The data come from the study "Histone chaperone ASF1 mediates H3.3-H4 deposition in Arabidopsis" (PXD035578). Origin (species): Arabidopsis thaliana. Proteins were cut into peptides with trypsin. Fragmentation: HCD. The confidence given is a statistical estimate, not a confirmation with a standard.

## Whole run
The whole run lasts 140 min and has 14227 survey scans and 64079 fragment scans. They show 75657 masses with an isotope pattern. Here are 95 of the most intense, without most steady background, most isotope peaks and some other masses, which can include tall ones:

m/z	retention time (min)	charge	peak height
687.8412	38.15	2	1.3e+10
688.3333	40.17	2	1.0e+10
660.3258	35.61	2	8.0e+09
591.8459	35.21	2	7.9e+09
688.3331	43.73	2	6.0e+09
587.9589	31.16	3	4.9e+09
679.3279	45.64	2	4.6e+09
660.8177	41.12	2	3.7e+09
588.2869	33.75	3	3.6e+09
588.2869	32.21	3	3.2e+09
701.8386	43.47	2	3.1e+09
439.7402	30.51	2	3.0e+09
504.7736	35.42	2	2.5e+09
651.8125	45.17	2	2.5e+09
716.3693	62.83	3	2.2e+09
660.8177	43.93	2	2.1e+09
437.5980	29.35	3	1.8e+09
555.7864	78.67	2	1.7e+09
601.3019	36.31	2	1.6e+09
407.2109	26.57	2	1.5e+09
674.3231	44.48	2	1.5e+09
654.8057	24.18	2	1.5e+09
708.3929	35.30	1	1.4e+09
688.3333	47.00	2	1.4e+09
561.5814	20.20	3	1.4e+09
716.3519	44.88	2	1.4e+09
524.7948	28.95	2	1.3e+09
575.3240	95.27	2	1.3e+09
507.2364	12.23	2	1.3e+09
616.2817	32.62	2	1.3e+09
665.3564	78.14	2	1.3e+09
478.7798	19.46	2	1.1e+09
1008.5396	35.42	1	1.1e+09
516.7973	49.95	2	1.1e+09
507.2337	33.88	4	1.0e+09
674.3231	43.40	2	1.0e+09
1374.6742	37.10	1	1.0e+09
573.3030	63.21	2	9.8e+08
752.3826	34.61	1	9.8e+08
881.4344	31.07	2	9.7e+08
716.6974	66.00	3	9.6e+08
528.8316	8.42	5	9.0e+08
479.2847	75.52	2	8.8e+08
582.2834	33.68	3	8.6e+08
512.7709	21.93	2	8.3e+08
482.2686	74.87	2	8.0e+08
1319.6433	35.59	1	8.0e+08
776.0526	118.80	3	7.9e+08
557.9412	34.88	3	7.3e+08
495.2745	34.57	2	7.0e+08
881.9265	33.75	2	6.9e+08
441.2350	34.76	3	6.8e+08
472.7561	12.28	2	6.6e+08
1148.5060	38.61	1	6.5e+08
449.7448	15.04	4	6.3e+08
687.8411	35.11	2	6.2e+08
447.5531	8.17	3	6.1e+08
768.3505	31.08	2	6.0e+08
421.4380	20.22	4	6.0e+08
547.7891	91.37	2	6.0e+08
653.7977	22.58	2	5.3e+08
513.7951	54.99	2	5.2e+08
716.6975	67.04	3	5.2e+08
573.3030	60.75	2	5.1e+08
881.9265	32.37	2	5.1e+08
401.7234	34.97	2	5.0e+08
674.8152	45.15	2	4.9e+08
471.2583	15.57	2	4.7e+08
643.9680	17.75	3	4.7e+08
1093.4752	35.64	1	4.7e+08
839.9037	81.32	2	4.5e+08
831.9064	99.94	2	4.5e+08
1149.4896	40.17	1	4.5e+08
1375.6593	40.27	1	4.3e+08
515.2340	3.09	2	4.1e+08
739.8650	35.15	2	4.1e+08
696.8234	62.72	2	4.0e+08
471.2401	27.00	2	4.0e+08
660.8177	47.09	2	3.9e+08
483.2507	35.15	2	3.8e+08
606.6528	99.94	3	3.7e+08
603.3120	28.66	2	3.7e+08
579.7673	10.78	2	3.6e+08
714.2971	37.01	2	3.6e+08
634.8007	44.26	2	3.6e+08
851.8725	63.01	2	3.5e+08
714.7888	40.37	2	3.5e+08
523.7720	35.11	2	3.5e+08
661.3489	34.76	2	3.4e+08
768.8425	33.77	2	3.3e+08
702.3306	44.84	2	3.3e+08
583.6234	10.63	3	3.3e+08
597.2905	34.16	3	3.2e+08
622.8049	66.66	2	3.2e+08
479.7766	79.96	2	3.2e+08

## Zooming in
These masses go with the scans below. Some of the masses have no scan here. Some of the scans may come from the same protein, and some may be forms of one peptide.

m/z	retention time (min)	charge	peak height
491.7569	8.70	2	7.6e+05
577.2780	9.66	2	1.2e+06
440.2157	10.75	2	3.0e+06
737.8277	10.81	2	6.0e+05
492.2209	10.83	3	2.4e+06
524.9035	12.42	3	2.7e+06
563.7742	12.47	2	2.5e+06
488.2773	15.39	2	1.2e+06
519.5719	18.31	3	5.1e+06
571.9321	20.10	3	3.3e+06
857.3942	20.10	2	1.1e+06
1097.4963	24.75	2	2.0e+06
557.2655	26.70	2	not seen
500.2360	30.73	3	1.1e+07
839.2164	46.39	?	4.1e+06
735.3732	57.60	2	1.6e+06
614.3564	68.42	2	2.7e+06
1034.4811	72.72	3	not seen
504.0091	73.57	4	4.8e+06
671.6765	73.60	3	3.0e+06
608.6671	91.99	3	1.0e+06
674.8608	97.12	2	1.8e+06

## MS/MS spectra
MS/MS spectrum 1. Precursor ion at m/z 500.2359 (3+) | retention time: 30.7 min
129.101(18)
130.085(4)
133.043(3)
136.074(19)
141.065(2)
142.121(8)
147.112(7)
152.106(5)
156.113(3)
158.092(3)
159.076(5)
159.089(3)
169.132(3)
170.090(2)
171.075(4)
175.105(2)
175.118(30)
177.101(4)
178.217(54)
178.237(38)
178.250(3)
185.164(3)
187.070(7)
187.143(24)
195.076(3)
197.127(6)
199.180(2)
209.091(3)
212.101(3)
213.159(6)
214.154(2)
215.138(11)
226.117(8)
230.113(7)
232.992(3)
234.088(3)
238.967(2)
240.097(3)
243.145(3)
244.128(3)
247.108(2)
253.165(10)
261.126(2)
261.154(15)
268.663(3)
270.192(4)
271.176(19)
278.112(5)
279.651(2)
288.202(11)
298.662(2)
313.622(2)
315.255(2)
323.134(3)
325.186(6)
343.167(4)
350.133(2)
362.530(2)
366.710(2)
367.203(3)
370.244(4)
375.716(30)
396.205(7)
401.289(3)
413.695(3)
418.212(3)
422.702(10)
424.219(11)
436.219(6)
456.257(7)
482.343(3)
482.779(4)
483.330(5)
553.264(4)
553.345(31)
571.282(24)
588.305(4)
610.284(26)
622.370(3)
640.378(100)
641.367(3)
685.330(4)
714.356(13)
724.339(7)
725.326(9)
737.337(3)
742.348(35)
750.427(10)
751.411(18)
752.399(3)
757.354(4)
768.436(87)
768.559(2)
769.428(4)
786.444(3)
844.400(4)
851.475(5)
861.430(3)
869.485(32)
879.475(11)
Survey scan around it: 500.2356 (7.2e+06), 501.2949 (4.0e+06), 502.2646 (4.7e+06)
Ranking:
  IRADDNGFGEYNK (confidence 0.99)
Source protein: hypothetical protein (AT9943_LOCUS22108, A0A7G2FJ09)
Peak assignments: b7 742.348 | y5 610.284 | b5 571.282 | imm Y 136.074 | y1-H2O 129.101 | y2 261.154 | a7 714.356 | y3 424.219 | b2-NH3 253.165 | b7-NH3 725.326 | y1 147.112 | b4 456.257 | b7-H2O 724.339 | b6 685.330 | b2 270.192 | b6²⁺ 343.167 | y1-NH3 130.085 | y4 553.264 | y6 757.354 | y2-NH3 244.128 | y2-H2O 243.145 | int. GEY 350.133

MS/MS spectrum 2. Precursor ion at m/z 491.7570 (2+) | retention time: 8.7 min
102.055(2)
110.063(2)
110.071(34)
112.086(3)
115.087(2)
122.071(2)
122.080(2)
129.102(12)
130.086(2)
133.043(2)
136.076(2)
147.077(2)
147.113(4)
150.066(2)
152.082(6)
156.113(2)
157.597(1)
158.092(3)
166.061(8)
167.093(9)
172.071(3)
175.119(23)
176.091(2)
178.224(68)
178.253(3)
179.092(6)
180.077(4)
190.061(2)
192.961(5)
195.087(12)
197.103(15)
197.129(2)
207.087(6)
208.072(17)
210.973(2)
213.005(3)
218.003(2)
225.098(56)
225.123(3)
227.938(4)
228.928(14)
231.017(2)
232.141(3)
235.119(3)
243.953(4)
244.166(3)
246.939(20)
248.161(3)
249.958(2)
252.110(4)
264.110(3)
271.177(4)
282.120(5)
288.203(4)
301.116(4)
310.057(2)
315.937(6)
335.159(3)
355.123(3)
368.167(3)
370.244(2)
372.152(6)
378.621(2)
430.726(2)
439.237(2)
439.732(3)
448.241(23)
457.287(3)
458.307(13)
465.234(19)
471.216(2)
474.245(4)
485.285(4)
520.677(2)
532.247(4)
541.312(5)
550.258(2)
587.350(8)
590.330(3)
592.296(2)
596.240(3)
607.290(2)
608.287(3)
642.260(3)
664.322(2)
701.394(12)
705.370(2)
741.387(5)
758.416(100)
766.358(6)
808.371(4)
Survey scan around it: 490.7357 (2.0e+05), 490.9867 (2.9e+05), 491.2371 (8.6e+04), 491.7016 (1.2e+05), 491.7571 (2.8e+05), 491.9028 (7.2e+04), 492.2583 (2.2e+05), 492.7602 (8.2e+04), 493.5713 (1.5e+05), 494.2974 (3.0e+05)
Ranking:
  SHGNEAVLR (confidence 0.99)
Source protein: Agamous-like MADS-box protein AGL18 (AGL18, Q9M2K8)
Peak assignments: y7 758.416 | b2 225.098 | imm H 110.071 | y8²⁺ 448.241 | y1 175.119 | a2 197.103 | y4 458.307 | y6 701.394 | int. HG 195.087 | int. HG-CO 167.093 | y5 587.350 | b2-H2O 207.087 | int. GNEA 372.152 | y7-NH3 741.387 | b3 282.120 | y2-NH3 271.177 | int. GNE 301.116 | y2 288.203 | b6 596.240 | y1-NH3 158.092 | b3-H2O 264.110 | y8-NH3²⁺ 439.732 | imm R-NH3 112.086 | int. GN 172.071 | y8-H2O²⁺ 439.237 | y3-NH3 370.244 | imm E 102.055

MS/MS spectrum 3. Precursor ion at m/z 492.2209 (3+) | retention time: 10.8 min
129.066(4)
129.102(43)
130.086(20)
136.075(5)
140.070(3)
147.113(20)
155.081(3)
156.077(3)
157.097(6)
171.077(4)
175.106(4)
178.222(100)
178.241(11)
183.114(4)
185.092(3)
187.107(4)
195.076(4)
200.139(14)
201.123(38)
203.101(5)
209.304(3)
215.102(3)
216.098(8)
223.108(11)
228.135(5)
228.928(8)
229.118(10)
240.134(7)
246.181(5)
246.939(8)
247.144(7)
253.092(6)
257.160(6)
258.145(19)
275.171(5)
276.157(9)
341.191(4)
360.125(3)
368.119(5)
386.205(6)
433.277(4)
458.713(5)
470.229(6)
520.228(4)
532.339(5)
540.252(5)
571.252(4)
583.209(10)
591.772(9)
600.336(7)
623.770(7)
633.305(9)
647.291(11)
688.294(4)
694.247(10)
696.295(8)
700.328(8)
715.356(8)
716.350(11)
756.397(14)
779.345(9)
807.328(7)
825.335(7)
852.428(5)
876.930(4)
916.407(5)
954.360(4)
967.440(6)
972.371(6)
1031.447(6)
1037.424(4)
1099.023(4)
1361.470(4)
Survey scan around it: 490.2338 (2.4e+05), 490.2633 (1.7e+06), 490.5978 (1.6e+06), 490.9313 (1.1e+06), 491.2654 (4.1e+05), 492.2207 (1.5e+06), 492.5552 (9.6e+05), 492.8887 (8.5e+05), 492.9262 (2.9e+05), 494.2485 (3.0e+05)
Ranking:
  VESQDHDLM(+15.99)EQK (confidence 0.99)
Source protein: hypothetical protein (AT9943_LOCUS22108, A0A7G2FJ09)
Peak assignments: y1-H2O 129.102 | a2 201.123 | y1 147.113 | y1-NH3 130.086 | y2-NH3 258.145 | b2 229.118 | y10-CH4SO²⁺ 591.772 | b6 696.295 | y5-CH4SO 600.336 | y10²⁺ 623.770 | y2-H2O 257.160 | y8 1031.447 | y3-H2O 386.205 | y7²⁺ 458.713 | y2 275.171 | int. DHD 368.119 | y11²⁺ 688.294 | y9-H2O²⁺ 571.252

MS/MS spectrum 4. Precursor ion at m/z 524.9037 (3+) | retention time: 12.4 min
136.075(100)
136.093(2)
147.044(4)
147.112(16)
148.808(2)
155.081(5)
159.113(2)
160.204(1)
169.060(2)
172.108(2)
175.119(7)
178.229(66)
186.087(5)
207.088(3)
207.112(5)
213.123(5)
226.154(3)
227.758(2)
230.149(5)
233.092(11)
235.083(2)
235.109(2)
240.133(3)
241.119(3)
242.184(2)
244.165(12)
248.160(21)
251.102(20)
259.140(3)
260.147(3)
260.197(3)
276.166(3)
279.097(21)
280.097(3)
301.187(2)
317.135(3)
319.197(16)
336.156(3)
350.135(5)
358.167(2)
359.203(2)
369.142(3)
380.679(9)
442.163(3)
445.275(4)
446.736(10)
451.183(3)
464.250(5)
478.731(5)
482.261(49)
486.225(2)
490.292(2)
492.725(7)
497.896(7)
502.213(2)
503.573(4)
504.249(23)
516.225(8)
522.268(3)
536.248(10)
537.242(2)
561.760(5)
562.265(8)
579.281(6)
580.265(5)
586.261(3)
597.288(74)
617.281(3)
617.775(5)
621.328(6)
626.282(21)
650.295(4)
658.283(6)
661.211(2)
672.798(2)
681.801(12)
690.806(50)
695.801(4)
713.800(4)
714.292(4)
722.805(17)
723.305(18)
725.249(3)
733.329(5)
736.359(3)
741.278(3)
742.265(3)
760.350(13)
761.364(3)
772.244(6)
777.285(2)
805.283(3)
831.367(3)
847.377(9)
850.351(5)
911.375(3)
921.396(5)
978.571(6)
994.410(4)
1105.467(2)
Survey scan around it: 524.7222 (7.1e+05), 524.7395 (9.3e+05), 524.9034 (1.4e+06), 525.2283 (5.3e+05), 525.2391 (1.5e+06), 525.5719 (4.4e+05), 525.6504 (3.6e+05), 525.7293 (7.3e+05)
Ranking:
  KEEDDRDVYM(+15.99)TR (confidence 0.99)
Source protein: hypothetical protein (AT9943_LOCUS22108, A0A7G2FJ09)
Peak assignments: imm Y 136.075 | y11-CH4SO²⁺ 690.806 | y8-CH4SO²⁺ 504.249 | y10-CH4SO²⁺ 626.282 | y11²⁺ iso1 723.305 | y11²⁺ 722.805 | y7-CH4SO²⁺ 446.736 | y8²⁺ 536.248 | y1 175.119 | y10²⁺ 658.283 | a2 230.149 | y7²⁺ 478.731 | precursor-CH4SO³⁺ 503.573 | y11-NH3²⁺ 714.292 | y11-H2O²⁺ 713.800 | y2-NH3 259.140 | y2 276.166 | y4 586.261 | y6-CH4SO 736.359 | y4-CH4SO 522.268 | b2-H2O 240.133 | b2-NH3 241.119 | y3-CH4SO 359.203 | b4 502.213

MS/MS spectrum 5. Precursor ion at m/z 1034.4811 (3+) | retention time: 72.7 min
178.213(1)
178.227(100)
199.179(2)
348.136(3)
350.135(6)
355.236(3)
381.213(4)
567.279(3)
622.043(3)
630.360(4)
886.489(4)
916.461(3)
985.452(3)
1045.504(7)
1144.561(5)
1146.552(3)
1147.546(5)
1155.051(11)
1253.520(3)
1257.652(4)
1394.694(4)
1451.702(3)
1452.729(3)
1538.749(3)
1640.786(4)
Ranking:
  ADYVNTEPNQGC(+57.02)LTSGHLVEGNDNVIER (confidence 0.90)
Source protein: Pre-mRNA-processing factor 39-2 (PRP39-2, F4KHG8)
Peak assignments: y21²⁺ 1155.051 | y9 1045.504 | b3 350.135 | y10 1144.561 | y5 630.360 | y11 1257.652 | y12 1394.694 | y14 1538.749 | y8 916.461 | y13 1451.702 | y21-NH3²⁺ 1146.552

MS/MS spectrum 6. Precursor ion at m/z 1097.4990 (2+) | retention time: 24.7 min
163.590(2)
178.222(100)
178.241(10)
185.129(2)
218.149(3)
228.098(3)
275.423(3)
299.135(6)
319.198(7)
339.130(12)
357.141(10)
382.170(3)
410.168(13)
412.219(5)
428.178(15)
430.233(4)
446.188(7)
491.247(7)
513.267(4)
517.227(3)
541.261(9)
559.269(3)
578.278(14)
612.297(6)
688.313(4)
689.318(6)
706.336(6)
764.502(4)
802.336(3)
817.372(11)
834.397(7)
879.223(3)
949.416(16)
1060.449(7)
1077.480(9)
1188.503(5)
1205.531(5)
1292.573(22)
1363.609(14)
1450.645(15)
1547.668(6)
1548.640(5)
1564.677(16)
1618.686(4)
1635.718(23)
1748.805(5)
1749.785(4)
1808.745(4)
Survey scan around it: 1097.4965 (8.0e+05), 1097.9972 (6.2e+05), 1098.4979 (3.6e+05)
Ranking:
  ESGTALANSASQQDQQSGDTAK (confidence 0.99)
Source protein: hypothetical protein (AT9943_LOCUS22108, A0A7G2FJ09)
Peak assignments: y16 1635.718 | y12 1292.573 | y15 1564.677 | y9 949.416 | y14 1450.645 | b5-H2O 428.178 | y6 578.278 | y13 1363.609 | y8-NH3 817.372 | b4-H2O 357.141 | b6-H2O 541.261 | y10 1077.480 | y10-NH3 1060.449 | y8 834.397 | y3 319.198 | y5 491.247 | b5 446.188 | y7 706.336 | y7-NH3 689.318 | y15-NH3 1547.668 | b7-H2O 612.297 | y11 1205.531 | y11-NH3 1188.503 | y17 1748.805 | y16-NH3 1618.686 | b6 559.269 | y2 218.149 | int. AL 185.129

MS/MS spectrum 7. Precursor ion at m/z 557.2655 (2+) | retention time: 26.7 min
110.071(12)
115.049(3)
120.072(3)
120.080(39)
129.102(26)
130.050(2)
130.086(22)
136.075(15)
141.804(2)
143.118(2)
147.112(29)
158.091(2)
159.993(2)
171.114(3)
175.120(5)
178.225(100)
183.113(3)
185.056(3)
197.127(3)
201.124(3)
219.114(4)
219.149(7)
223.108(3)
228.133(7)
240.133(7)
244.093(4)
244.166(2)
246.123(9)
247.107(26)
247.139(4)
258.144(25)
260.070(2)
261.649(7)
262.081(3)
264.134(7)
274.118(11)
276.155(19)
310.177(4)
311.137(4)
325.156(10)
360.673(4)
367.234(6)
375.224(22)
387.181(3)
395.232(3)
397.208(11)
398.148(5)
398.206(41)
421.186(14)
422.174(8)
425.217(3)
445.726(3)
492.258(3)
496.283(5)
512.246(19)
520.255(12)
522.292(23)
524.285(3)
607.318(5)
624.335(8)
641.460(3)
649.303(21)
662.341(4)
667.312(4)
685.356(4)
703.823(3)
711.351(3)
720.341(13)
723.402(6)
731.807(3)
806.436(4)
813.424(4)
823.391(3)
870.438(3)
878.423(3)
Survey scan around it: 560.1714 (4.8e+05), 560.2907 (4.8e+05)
Ranking:
  GGEM(+15.99)VQVSYK (confidence 0.99)
Source protein: hypothetical protein (AT9943_LOCUS22108, A0A7G2FJ09)
Peak assignments: y1 147.112 | y1-H2O 129.102 | y1-NH3 130.086 | imm Y 136.075 | y3 397.208 | y5 624.335 | y6 723.402 | y4 496.283 | b3 244.093 | y2 310.177 | y7-CH4SO 806.436 | y7 870.438 | b2 115.049

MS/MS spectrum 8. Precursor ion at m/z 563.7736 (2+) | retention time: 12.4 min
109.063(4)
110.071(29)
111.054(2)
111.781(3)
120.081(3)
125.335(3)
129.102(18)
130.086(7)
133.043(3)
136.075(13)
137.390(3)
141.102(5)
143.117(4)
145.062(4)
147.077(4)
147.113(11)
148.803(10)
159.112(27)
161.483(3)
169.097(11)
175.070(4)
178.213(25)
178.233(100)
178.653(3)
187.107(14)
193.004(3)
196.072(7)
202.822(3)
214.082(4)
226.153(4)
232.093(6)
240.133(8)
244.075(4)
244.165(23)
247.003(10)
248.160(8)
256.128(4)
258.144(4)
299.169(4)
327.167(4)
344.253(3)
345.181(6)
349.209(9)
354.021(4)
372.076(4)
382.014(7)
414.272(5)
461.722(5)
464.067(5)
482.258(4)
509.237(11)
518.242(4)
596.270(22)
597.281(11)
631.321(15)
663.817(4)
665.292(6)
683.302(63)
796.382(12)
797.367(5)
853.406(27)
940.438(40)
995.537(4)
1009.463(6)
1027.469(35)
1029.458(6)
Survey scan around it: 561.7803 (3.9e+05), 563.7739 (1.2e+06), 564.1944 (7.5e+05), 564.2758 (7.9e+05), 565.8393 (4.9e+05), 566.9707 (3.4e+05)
Ranking:
  VSSGLSSC(+57.02)TTK (confidence 0.99)
Source protein: hypothetical protein (AT9943_LOCUS22108, A0A7G2FJ09)
Peak assignments: y6 683.302 | y9 940.438 | y10 1027.469 | a2 159.112 | y8 853.406 | y5 596.270 | y1-H2O 129.102 | b2 187.107 | y7 796.382 | y1 147.113 | y4 509.237 | b2-H2O 169.097 | y3 349.209 | y2 248.160 | int. SGL-H2O 240.133 | y1-NH3 130.086 | y6-H2O 665.292 | y10-H2O 1009.463 | int. SSG 232.093 | y9-H2O²⁺ 461.722 | int. SSG-H2O 214.082 | int. SS-CO 147.077 | b3-H2O 256.128 | int. SS 175.070 | int. SG 145.062 | int. SGL 258.144 | imm C(cam) 133.043

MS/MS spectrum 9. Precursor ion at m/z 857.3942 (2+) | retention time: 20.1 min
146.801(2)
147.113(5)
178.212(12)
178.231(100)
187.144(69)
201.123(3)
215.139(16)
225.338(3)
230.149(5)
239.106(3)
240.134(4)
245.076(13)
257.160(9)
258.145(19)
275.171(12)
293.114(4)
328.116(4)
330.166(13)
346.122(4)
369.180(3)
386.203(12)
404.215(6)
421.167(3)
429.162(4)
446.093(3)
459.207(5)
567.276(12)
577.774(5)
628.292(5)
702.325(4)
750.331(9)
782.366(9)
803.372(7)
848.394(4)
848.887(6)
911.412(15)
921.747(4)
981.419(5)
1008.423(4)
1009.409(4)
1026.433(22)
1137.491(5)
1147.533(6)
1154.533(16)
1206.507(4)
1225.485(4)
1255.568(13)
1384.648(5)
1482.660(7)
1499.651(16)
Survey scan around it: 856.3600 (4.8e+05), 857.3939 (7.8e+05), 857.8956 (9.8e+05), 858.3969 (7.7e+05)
Ranking:
  TIDETKDESQYEQK (confidence 0.99)
Source protein: hypothetical protein (AT9943_LOCUS22108, A0A7G2FJ09)
Peak assignments: a2 187.144 | y8 1026.433 | y2-NH3 258.145 | b2 215.139 | y12 1499.651 | y9 1154.533 | y7 911.412 | int. DE 245.076 | y10 1255.568 | b3 330.166 | y3-H2O 386.203 | y2 275.171 | y4 567.276 | y12²⁺ 750.331 | y2-H2O 257.160 | y6 782.366 | b7 803.372 | precursor-NH3²⁺ 848.887 | y3 404.215 | b4 459.207 | int. TK 230.149 | y1 147.113 | y9²⁺ 577.774 | y10²⁺ 628.292 | y9-NH3 1137.491 | int. DET 346.122 | y8-NH3 1009.409 | precursor-H2O²⁺ 848.394 | int. YE 293.114 | y8-H2O 1008.423 | int. DET-H2O 328.116

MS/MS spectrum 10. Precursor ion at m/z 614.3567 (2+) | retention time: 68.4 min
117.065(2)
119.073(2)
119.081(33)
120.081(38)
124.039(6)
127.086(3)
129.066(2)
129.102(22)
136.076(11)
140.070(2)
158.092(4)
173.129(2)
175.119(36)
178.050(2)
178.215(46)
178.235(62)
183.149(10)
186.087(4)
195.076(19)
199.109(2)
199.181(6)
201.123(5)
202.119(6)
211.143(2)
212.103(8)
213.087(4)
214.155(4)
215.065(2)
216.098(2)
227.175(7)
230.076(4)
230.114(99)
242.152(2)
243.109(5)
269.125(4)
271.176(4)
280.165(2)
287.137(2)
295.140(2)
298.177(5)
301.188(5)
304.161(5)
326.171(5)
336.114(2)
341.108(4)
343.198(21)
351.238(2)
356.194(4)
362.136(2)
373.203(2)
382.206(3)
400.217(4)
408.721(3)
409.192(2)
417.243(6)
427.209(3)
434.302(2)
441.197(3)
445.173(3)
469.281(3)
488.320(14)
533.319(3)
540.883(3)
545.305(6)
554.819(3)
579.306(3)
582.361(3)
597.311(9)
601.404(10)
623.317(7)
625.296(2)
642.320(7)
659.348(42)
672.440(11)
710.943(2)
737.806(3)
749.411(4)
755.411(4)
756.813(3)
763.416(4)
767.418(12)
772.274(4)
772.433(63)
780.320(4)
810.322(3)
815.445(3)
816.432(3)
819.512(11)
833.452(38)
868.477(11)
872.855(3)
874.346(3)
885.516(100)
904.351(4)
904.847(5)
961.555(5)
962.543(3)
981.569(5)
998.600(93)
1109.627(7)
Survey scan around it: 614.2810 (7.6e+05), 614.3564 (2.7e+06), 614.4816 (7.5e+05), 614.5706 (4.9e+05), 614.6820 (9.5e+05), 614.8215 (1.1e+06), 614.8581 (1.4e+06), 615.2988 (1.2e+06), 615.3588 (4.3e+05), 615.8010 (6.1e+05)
Ranking:
  TQILLNQIER (confidence 0.99)
Source protein: Agamous-like MADS-box protein AGL18 (AGL18, Q9M2K8)
Peak assignments: y7 885.516 | b2 230.114 | y8 998.600 | y6 772.433 | y5 659.348 | y1 175.119 | b3 343.198 | b2-H2O 212.103 | y9-NH3 1109.627 | int. IL 227.175 | y5-NH3 642.320 | int. IL-CO 199.181 | a2 202.119 | y3 417.243 | y4 545.305 | y2 304.161 | int. NQ 243.109 | b3-NH3 326.171 | y8-NH3 981.569 | y6-NH3 755.411 | int. LNQ 356.194 | y1-NH3 158.092 | y3-NH3 400.217 | b2-NH3 213.087 | int. QI-CO 214.155 | int. LLNQ 469.281 | y2-NH3 287.137 | int. QI 242.152

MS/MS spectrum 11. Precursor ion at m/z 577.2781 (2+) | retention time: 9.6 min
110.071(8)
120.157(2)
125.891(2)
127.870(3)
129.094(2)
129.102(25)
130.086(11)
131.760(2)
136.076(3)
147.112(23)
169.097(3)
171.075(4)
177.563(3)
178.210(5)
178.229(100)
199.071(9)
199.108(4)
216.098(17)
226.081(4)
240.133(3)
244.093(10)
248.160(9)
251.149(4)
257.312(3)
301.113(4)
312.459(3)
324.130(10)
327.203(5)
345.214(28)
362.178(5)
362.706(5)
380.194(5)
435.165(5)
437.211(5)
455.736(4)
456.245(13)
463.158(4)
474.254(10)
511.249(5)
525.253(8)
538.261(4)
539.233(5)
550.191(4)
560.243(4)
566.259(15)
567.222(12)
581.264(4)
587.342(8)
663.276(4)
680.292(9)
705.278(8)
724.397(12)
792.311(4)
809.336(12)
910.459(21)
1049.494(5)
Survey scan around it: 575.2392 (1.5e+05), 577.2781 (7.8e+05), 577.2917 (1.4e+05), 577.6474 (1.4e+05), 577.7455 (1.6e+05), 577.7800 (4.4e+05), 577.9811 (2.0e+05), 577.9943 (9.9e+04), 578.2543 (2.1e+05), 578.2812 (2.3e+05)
Ranking:
  NEGEHIEPTK (confidence 0.99)
Source protein: hypothetical protein (AT9943_LOCUS22108, A0A7G2FJ09)
Peak assignments: y3 345.214 | y1-H2O 129.102 | y1 147.112 | y8 910.459 | a2 216.098 | y4-H2O 456.245 | b5 567.222 | y6 724.397 | b7 809.336 | y1-NH3 130.086 | int. GEH 324.130 | b2 244.093 | y4 474.254 | y2 248.160 | b6 680.292 | imm H 110.071 | y5 587.342 | y6²⁺ 362.706 | int. EHI 380.194 | int. GEHI 437.211 | y9-H2O²⁺ 511.249 | y3-H2O 327.203 | b7-NH3 792.311 | b2-H2O 226.081 | b3 301.113 | b5-NH3 550.191 | y8²⁺ 455.736 | b6-NH3 663.276 | int. HI 251.149 | int. PT 199.108

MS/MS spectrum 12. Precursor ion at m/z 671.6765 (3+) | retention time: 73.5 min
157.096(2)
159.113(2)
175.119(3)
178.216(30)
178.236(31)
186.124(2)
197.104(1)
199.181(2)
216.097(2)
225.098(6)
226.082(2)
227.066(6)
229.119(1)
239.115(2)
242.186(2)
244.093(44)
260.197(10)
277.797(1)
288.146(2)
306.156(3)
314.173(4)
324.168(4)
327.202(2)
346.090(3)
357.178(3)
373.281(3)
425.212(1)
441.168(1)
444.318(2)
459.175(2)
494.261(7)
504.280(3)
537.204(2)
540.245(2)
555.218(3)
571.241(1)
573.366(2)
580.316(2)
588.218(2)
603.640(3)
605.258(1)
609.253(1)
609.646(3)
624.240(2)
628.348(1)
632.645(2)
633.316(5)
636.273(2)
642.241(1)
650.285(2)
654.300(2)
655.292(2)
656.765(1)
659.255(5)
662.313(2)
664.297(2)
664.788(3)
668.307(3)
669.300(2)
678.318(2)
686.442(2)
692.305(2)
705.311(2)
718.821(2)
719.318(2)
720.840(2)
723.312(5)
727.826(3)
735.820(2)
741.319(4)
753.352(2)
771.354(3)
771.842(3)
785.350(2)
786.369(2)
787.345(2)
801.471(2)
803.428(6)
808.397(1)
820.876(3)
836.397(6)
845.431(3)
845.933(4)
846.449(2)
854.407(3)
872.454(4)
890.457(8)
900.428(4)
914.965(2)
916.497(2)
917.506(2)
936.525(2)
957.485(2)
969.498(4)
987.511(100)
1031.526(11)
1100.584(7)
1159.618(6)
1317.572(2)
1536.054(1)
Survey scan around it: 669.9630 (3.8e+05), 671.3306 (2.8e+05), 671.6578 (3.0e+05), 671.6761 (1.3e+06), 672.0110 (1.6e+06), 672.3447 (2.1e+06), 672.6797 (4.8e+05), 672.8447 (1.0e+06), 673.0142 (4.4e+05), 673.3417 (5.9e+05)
Ranking:
  VSHTDNSLKDDDLEAILK (confidence 0.99)
Source protein: hypothetical protein (AT9943_LOCUS22108, A0A7G2FJ09)
Peak assignments: y9 1031.526 | y2 260.197 | b8-H2O 836.397 | y10 1159.618 | b7-H2O 723.312 | y15²⁺ iso1 845.933 | b3 324.168 | b7 741.319 | b15²⁺ 820.876 | y15²⁺ 845.431 | b8 854.407 | y16³⁺ 609.646 | b3-H2O 306.156 | y3 373.281 | y4 444.318 | y2-H2O 242.186 | y17²⁺ 957.485 | y7 801.471 | y5 573.366 | b13²⁺ 720.840 | y8 iso1 917.506 | y10²⁺ 580.316 | b12²⁺ 664.297 | b12-H2O²⁺ 655.292 | y6 686.442 | a2 159.113 | b5 540.245 | y8 916.497 | b14²⁺ 785.350 | b6-H2O 636.273 | b4 425.212 | y11-NH3²⁺ 628.348
Likely also present: DQIPSGIESLER, 2+, precursor 672.34. Ions: y1 175.119 | b2 244.093 | b3 357.178 | y4 504.280 | y7 803.428 | y8 890.457 | y9 987.511

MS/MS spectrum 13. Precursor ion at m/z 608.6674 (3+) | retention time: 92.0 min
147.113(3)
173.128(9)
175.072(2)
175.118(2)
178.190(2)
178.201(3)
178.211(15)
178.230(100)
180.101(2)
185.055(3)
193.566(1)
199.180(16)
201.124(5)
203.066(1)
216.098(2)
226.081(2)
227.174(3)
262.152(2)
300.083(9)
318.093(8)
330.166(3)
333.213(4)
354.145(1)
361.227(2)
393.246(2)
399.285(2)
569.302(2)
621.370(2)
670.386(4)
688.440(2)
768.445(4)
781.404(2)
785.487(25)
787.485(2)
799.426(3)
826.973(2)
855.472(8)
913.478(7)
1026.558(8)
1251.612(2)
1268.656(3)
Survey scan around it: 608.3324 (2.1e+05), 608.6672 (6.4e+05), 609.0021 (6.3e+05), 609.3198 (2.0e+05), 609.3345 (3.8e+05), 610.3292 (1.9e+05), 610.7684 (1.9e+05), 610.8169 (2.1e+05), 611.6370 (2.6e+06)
Ranking:
  LISLENQLNESLHSVK (confidence 0.99)
Source protein: Agamous-like MADS-box protein AGL18 (AGL18, Q9M2K8)
Peak assignments: a2 199.180 | y9 1026.558 | y8 913.478 | b6 670.386 | y3 333.213 | b2 227.174 | int. SLE 330.166 | y11 1268.656 | y7 799.426 | y1 147.113 | y10-NH3²⁺ 569.302 | b7-NH3 781.404 | y11-NH3 1251.612

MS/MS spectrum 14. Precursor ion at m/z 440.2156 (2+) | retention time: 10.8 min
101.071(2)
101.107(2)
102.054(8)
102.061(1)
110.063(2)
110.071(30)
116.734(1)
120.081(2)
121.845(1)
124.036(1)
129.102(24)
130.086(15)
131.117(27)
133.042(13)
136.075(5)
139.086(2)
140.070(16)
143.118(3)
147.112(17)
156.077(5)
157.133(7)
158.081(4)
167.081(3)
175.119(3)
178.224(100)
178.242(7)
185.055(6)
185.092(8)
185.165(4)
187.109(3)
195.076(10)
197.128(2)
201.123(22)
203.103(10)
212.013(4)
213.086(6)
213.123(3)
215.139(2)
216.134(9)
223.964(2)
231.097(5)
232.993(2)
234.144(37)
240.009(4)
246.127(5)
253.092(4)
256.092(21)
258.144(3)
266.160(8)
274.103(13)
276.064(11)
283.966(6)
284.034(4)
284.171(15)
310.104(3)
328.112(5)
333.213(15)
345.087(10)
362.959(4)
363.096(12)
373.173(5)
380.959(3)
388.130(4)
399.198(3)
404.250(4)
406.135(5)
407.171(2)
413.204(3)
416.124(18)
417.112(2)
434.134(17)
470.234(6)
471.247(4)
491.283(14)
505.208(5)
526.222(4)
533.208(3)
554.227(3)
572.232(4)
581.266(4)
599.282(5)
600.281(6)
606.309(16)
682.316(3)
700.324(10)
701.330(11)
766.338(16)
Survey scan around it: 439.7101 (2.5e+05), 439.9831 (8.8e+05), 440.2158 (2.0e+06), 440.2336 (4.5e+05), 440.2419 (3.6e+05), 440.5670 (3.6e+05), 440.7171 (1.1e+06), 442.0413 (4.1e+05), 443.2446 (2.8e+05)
Ranking:
  LC(+57.02)DSAVSK (confidence 0.99)
Source protein: hypothetical protein (AT9943_LOCUS22108, A0A7G2FJ09)
Peak assignments: y2 234.144 | y1-H2O 129.102 | y1 147.112 | y6 606.309 | y7 766.338 | y3 333.213 | y1-NH3 130.086 | y5 491.283 | imm C(cam) 133.042 | y2-H2O 216.134 | a2 246.127 | y4 404.250 | imm K 101.107

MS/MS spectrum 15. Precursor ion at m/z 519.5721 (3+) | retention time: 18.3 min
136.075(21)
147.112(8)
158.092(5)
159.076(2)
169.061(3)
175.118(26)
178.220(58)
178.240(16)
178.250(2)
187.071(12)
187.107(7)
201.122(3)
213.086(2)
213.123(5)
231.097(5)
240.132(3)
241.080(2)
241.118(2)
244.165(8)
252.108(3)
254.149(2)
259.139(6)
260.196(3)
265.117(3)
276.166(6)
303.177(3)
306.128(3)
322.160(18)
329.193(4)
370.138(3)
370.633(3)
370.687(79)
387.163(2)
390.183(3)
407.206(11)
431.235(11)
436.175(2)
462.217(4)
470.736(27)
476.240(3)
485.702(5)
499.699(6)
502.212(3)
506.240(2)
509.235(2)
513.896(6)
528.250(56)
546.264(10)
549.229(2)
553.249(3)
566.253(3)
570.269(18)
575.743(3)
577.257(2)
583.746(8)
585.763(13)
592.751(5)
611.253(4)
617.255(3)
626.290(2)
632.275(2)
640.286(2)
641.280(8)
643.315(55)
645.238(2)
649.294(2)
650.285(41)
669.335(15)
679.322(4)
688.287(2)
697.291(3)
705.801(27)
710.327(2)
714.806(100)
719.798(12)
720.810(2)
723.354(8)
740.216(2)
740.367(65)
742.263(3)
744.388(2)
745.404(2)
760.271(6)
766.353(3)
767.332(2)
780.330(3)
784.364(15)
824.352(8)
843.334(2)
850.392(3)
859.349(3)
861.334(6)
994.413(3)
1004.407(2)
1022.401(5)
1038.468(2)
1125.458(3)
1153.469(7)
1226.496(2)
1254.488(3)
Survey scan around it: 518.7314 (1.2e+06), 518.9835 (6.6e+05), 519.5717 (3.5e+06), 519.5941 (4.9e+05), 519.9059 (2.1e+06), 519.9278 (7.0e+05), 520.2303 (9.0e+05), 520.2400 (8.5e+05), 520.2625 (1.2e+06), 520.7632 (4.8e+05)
Relative to scan 4, this peptide measures about 15.99 Da lighter. Shared peaks include scan 4's b4, y1 and y2. Shifted by that mass, divided by the ion's charge: that scan's y4 to 570.269, y7²⁺ to 470.736, y8²⁺ to 528.250, y10²⁺ to 650.285, y11²⁺ to 714.806.
Ranking:
  KEEDDRDVYMTR (confidence 0.99)
Source protein: hypothetical protein (AT9943_LOCUS22108, A0A7G2FJ09)
Peak assignments: y11²⁺ 714.806 | y8²⁺ 528.250 | y10²⁺ 650.285 | y7²⁺ 470.736 | y11-H2O²⁺ 705.801 | y1 175.118 | imm Y 136.075 | y4 570.269 | y5 669.335 | y6 784.364 | y9²⁺ 585.763 | y3 407.206 | y2 276.166 | precursor-NH3³⁺ 513.896 | y2-NH3 259.139 | y1-NH3 158.092 | y3-NH3 390.183 | b2-H2O 240.132 | b4 502.212 | y6-H2O 766.353 | int. DDR 387.163 | y8-NH3 1038.468 | b2-NH3 241.118 | b7-NH3²⁺ 436.175 | y6-NH3 767.332
Likely also present: EGIPPDQQR, 2+, precursor 520.26. Ions: b2 187.071 | y2 303.177 | y3 431.235 | y4 546.264 | y5 643.315 | y6 740.367

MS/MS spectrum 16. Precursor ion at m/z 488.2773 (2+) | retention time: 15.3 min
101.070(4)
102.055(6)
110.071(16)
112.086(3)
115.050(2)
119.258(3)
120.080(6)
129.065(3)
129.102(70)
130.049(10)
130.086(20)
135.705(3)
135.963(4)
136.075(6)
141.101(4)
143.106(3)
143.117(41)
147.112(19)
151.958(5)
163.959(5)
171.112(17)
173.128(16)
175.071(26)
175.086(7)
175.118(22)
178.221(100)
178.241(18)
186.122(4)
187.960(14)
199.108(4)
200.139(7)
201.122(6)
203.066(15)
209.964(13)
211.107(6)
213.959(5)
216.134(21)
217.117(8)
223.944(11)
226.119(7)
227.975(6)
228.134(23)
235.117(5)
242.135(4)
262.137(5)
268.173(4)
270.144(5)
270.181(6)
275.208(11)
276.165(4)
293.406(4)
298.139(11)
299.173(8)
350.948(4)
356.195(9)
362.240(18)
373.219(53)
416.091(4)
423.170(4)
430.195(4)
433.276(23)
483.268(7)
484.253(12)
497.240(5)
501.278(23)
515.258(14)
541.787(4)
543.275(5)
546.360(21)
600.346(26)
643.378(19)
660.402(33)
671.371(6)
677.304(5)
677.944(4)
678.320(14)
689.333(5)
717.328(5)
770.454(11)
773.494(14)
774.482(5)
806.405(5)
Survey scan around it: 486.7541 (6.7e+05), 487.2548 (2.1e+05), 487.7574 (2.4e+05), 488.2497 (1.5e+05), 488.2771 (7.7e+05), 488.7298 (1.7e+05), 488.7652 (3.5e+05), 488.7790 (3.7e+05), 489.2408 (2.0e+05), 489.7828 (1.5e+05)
Ranking:
  DSLNLASKK (confidence 0.99)
Source protein: hypothetical protein (AT9943_LOCUS22108, A0A7G2FJ09)
Peak assignments: y1-H2O 129.102 | y6 660.402 | a2 175.071 | y4 433.276 | y5 546.360 | y1-NH3 130.086 | y6-NH3 643.378 | y1 147.112 | y3 362.240 | b2 203.066 | y7 773.494 | b3-H2O 298.139 | y2 275.208 | int. NLA 299.173 | b5 543.275 | b4 430.195

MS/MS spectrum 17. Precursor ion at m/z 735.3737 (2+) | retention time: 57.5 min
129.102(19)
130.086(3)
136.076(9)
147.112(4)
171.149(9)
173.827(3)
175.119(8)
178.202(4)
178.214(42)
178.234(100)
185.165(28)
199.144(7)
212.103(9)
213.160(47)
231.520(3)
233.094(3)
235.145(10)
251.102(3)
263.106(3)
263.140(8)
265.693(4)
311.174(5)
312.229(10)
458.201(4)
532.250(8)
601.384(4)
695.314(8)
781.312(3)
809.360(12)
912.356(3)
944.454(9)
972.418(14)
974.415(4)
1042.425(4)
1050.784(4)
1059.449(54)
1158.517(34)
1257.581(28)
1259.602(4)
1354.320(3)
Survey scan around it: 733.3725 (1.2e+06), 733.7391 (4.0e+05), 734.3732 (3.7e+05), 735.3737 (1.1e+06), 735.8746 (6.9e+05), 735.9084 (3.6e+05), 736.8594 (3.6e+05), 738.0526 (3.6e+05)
Ranking:
  IVVVSYNYGNGER (confidence 0.99)
Source protein: hypothetical protein (AT9943_LOCUS22108, A0A7G2FJ09)
Peak assignments: y9 1059.449 | b2 213.160 | y10 1158.517 | a2 185.165 | y11 1257.581 | y8 972.418 | y7 809.360 | b3 312.229 | int. VV-CO 171.149 | imm Y 136.076 | y6 695.314 | y1 175.119 | y5 532.250 | int. VV 199.144 | y9-NH3 1042.425 | y4-NH3 458.201 | int. SY-H2O 233.094 | int. SY 251.102

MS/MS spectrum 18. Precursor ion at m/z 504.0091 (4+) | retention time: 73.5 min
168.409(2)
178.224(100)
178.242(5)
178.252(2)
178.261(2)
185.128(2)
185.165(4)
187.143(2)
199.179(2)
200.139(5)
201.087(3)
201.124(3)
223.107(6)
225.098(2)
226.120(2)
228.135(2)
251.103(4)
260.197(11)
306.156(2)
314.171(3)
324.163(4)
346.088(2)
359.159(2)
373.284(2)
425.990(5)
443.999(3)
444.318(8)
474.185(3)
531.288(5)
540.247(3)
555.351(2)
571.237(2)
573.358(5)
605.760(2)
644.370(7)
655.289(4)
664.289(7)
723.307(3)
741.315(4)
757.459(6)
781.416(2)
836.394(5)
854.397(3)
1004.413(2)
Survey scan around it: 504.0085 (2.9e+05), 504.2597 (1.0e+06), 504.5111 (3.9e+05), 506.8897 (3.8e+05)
The same neutral mass as scan 12, at another charge and at about the same time. The peaks in common include scan 12's b5, b7, b8, b12²⁺, y2, y3, y4 and y5.
Ranking:
  VSHTDNSLKDDDLEAILK (confidence 0.99)
Source protein: hypothetical protein (AT9943_LOCUS22108, A0A7G2FJ09)
Peak assignments: y2 260.197 | y4 444.318 | b12²⁺ 664.289 | y5 573.358 | b8-H2O 836.394 | b3 324.163 | b12-H2O²⁺ 655.289 | b7 741.315 | int. LEA 314.171 | int. KDDD 474.185 | b8 854.397 | b7-H2O 723.307 | b5 540.247 | y3²⁺ 187.143 | b3-H2O 306.156 | int. DDD 346.088 | y3 373.284 | y5-H2O 555.351

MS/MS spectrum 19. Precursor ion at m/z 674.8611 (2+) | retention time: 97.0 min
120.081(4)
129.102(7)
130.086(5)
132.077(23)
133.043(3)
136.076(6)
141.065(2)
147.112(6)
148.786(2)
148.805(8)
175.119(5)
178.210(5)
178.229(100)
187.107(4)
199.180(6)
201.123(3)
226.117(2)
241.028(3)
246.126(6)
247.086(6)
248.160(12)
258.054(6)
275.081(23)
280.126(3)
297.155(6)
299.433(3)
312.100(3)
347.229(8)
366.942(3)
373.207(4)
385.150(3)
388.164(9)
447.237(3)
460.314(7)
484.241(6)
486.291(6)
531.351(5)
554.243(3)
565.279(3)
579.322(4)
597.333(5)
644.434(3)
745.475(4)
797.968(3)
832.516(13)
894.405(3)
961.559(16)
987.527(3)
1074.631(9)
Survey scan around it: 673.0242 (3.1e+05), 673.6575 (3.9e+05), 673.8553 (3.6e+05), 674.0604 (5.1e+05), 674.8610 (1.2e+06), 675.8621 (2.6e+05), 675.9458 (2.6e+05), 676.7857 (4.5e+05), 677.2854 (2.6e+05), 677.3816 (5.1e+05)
Ranking:
  NC(+57.02)LESTLALVTK (confidence 0.99)
Source protein: hypothetical protein (AT9943_LOCUS22108, A0A7G2FJ09)
Peak assignments: b2 275.081 | y9 961.559 | y8 832.516 | y2 248.160 | y10 1074.631 | b3 388.164 | y3 347.229 | y4 460.314 | y1-H2O 129.102 | y1 147.112 | a2 247.086 | b2-NH3 258.054 | y5 531.351 | y1-NH3 130.086 | int. STLA 373.207 | y7 745.475 | y6 644.434 | imm C(cam) 133.043

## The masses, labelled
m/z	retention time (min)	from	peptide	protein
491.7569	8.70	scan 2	SHGNEAVLR	AGL18
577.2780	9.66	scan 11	NEGEHIEPTK	hypothetical protein (A0A7G2FJ09)
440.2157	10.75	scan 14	LC(+57.02)DSAVSK	hypothetical protein (A0A7G2FJ09)
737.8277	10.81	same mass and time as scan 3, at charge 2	VESQDHDLM(+15.99)EQK	hypothetical protein (A0A7G2FJ09)
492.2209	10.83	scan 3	VESQDHDLM(+15.99)EQK	hypothetical protein (A0A7G2FJ09)
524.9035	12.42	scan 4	KEEDDRDVYM(+15.99)TR	hypothetical protein (A0A7G2FJ09)
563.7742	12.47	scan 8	VSSGLSSC(+57.02)TTK	hypothetical protein (A0A7G2FJ09)
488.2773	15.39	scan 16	DSLNLASKK	hypothetical protein (A0A7G2FJ09)
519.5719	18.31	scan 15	KEEDDRDVYMTR	hypothetical protein (A0A7G2FJ09)
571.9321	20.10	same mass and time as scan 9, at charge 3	TIDETKDESQYEQK	hypothetical protein (A0A7G2FJ09)
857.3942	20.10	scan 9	TIDETKDESQYEQK	hypothetical protein (A0A7G2FJ09)
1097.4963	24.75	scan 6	ESGTALANSASQQDQQSGDTAK	hypothetical protein (A0A7G2FJ09)
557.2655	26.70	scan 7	GGEM(+15.99)VQVSYK	hypothetical protein (A0A7G2FJ09)
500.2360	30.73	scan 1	IRADDNGFGEYNK	hypothetical protein (A0A7G2FJ09)
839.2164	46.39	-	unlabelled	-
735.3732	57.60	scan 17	IVVVSYNYGNGER	hypothetical protein (A0A7G2FJ09)
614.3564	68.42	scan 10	TQILLNQIER	AGL18
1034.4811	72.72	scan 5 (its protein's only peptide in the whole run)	ADYVNTEPNQGC(+57.02)LTSGHLVEGNDNVIER	PRP39-2 (rests on one peptide)
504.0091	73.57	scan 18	VSHTDNSLKDDDLEAILK	hypothetical protein (A0A7G2FJ09)
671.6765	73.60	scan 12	VSHTDNSLKDDDLEAILK	hypothetical protein (A0A7G2FJ09)
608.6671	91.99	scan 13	LISLENQLNESLHSVK	AGL18
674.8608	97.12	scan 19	NC(+57.02)LESTLALVTK	hypothetical protein (A0A7G2FJ09)

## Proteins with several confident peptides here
- Scans 1, 3, 4, 6, 7, 8, 9, 11, 12, 14, 15, 16, 17, 18 and 19: 13 peptides of hypothetical protein (AT9943_LOCUS22108, A0A7G2FJ09). These scans cover residues 292-316, 343-355, 361-378, 418-437, 453-474, 477-487, 498-506, 527-548, 579-592 and 599-608 of its 625 residues.
- Scans 2, 10 and 13: 3 peptides of Agamous-like MADS-box protein AGL18 (AGL18, Q9M2K8). These scans cover residues 91-99, 131-146 and 150-159 of its 256 residues.